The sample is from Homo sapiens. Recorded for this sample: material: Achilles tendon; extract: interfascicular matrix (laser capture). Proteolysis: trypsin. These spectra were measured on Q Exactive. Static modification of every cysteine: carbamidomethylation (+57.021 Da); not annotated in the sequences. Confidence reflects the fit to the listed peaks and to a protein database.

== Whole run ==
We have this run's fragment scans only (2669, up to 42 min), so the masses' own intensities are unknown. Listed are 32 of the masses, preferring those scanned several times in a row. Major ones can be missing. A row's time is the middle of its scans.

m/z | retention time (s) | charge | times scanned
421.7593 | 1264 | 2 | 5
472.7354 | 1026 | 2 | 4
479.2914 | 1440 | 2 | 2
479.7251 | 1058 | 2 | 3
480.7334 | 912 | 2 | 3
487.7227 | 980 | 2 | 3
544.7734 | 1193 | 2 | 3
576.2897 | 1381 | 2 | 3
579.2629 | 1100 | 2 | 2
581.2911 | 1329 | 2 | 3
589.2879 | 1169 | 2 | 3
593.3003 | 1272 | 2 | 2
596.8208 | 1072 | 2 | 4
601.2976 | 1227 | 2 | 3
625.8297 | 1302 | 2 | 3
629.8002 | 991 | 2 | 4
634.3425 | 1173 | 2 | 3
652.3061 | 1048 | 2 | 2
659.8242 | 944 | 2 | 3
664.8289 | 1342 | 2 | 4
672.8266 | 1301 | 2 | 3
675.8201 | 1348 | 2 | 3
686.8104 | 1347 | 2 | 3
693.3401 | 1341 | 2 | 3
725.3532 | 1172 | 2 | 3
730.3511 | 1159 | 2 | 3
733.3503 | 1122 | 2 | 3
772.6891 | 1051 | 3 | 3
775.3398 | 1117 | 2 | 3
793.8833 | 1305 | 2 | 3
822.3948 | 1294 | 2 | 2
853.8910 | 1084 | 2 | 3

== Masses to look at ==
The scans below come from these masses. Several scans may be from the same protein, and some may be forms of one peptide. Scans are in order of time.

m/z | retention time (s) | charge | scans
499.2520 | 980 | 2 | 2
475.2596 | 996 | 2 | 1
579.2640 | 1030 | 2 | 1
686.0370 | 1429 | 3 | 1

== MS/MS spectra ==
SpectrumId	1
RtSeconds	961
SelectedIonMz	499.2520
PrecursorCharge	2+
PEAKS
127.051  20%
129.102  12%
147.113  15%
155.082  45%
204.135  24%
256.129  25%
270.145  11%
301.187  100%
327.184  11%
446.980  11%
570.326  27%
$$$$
ID: no peptide assigned

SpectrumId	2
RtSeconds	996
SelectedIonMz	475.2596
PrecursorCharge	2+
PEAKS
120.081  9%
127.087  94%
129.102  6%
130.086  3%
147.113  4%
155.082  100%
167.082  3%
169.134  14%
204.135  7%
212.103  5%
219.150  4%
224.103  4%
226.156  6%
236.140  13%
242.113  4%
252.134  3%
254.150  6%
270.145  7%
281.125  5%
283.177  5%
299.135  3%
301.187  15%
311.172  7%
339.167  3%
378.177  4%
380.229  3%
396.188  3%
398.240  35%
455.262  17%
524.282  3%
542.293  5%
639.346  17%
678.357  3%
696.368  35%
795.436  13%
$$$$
ID: GPVGPSGPPGK
Posterior probability: 99%
Source protein: Collagen alpha-1(III) chain (COL3A1, P02461)
Assigned peaks:
mz,ion
147.113,y1+
204.135,y2+
301.187,y3+
398.240,y4+
455.262,y5+
542.293,y6+
639.346,y7+
696.368,y8+
795.436,y9+
155.082,b2+
254.150,b3+
311.172,b4+
129.102,y1-H2O+
130.086,y1-NH3+
283.177,y3-H2O+
380.229,y4-H2O+
524.282,y6-H2O+
678.357,y8-H2O+
236.140,b3-H2O+
127.087,a2+
226.156,a3+
224.103,int GPS-H2O
242.113,int GPS
252.134,int GPP
299.135,int GPSG
339.167,int PSGP

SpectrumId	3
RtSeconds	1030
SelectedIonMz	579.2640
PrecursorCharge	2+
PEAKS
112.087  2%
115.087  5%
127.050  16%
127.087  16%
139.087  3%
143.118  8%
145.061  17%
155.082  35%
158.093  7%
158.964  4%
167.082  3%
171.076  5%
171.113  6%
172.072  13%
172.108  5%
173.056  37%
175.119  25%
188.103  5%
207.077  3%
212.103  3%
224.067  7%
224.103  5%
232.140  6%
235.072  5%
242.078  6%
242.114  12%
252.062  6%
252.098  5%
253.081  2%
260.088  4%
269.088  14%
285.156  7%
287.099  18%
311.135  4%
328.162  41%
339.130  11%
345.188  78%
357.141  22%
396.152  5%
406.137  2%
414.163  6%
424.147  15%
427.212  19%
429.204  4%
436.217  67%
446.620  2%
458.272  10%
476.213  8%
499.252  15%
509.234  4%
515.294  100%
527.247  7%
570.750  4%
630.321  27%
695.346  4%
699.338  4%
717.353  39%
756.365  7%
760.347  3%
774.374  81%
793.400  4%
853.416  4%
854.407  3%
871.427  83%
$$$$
ID: DGNPGSDGLP[Oxidation]GR
Posterior probability: 90%
Source protein: Collagen alpha-1(III) chain (COL3A1, P02461)
Assigned peaks:
mz,ion
175.119,y1+
232.140,y2+
345.188,y3+
458.272,y4+
515.294,y5+
630.321,y6+
717.353,y7+
774.374,y8+
871.427,y9+
436.217,y9++
173.056,b2+
287.099,b3+
158.093,y1-NH3+
328.162,y3-NH3+
699.338,y7-H2O+
756.365,y8-H2O+
853.416,y9-H2O+
854.407,y9-NH3+
427.212,y9-H2O++
269.088,b3-H2O+
424.147,b5-NH3+
145.061,a2+
570.750,parent-NH3++
127.087,int PG-CO
143.118,int GL-CO
155.082,int PG
171.076,int P[Oxidation]G
171.113,int GL
172.072,int GN
212.103,int NP
224.103,int PGS-H2O
242.078,int GSD-H2O
242.114,int PGS
260.088,int GSD
357.141,int PGSD
414.163,int PGSDG
527.247,int PGSDGL
112.087,imm(R-NH3)

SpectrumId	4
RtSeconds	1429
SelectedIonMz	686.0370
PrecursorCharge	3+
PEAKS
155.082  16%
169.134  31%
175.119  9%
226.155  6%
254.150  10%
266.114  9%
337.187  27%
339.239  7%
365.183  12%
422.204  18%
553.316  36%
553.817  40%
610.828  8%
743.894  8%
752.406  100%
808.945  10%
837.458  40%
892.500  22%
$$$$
ID: EGPVGLP[Oxidation]GIDGRPGPIGPAGAR
Posterior probability: 40%
Alternatives: something else [60%]
Source protein: Collagen alpha-2(I) chain (COL1A2, P08123), if the peptide is right
Assigned peaks:
mz,ion
175.119,y1+
892.500,y10+
553.316,y12++
610.828,y13++
752.406,y16++
808.945,y17++
837.458,y18++
743.894,y16-NH3++
266.114,b3-H2O+
365.183,b4-H2O+
422.204,b5-H2O+
155.082,int GP
254.150,int GPV
553.817,y12++ isotope

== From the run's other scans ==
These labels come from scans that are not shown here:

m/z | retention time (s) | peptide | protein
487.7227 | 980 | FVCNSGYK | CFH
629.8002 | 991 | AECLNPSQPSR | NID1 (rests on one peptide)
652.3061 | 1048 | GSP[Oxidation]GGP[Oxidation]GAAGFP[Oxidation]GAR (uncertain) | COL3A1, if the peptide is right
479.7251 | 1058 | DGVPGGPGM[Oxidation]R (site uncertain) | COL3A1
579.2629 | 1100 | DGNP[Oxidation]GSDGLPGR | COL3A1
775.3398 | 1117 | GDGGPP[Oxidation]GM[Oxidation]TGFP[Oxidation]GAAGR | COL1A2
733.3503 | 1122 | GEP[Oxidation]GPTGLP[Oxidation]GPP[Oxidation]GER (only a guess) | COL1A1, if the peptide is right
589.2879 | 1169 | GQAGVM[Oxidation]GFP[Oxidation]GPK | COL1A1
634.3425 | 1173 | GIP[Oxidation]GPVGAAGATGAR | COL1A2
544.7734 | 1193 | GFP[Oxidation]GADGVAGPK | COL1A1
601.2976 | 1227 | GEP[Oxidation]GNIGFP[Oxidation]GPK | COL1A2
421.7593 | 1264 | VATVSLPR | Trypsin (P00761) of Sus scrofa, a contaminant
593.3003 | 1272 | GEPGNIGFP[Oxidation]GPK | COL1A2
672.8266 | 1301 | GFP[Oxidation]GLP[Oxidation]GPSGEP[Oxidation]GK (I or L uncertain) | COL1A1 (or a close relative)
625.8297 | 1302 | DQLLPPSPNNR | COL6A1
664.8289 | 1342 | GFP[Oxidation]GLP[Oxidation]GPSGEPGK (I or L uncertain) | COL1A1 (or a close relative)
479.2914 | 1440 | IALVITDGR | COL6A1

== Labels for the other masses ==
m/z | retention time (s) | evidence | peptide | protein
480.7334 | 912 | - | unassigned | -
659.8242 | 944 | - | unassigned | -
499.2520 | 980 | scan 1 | unassigned | -
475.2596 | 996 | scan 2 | GPVGPSGPPGK | COL3A1
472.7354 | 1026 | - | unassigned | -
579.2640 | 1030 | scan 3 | DGNPGSDGLP[Oxidation]GR | COL3A1
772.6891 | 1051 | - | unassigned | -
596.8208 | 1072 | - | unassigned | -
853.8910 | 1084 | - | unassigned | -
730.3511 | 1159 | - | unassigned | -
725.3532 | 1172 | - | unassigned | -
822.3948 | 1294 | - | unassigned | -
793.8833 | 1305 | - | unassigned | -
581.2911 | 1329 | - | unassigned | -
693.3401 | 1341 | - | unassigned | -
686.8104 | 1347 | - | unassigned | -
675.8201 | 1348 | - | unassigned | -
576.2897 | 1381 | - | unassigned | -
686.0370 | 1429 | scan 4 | EGPVGLP[Oxidation]GIDGRPGPIGPAGAR (only a guess) | COL1A2, if the peptide is right

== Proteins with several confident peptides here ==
- Scans 2 and 3: 2 peptides of Collagen alpha-1(III) chain (COL3A1, P02461). These scans cover residues 1013-1024 and 1140-1150 of its 1466 residues.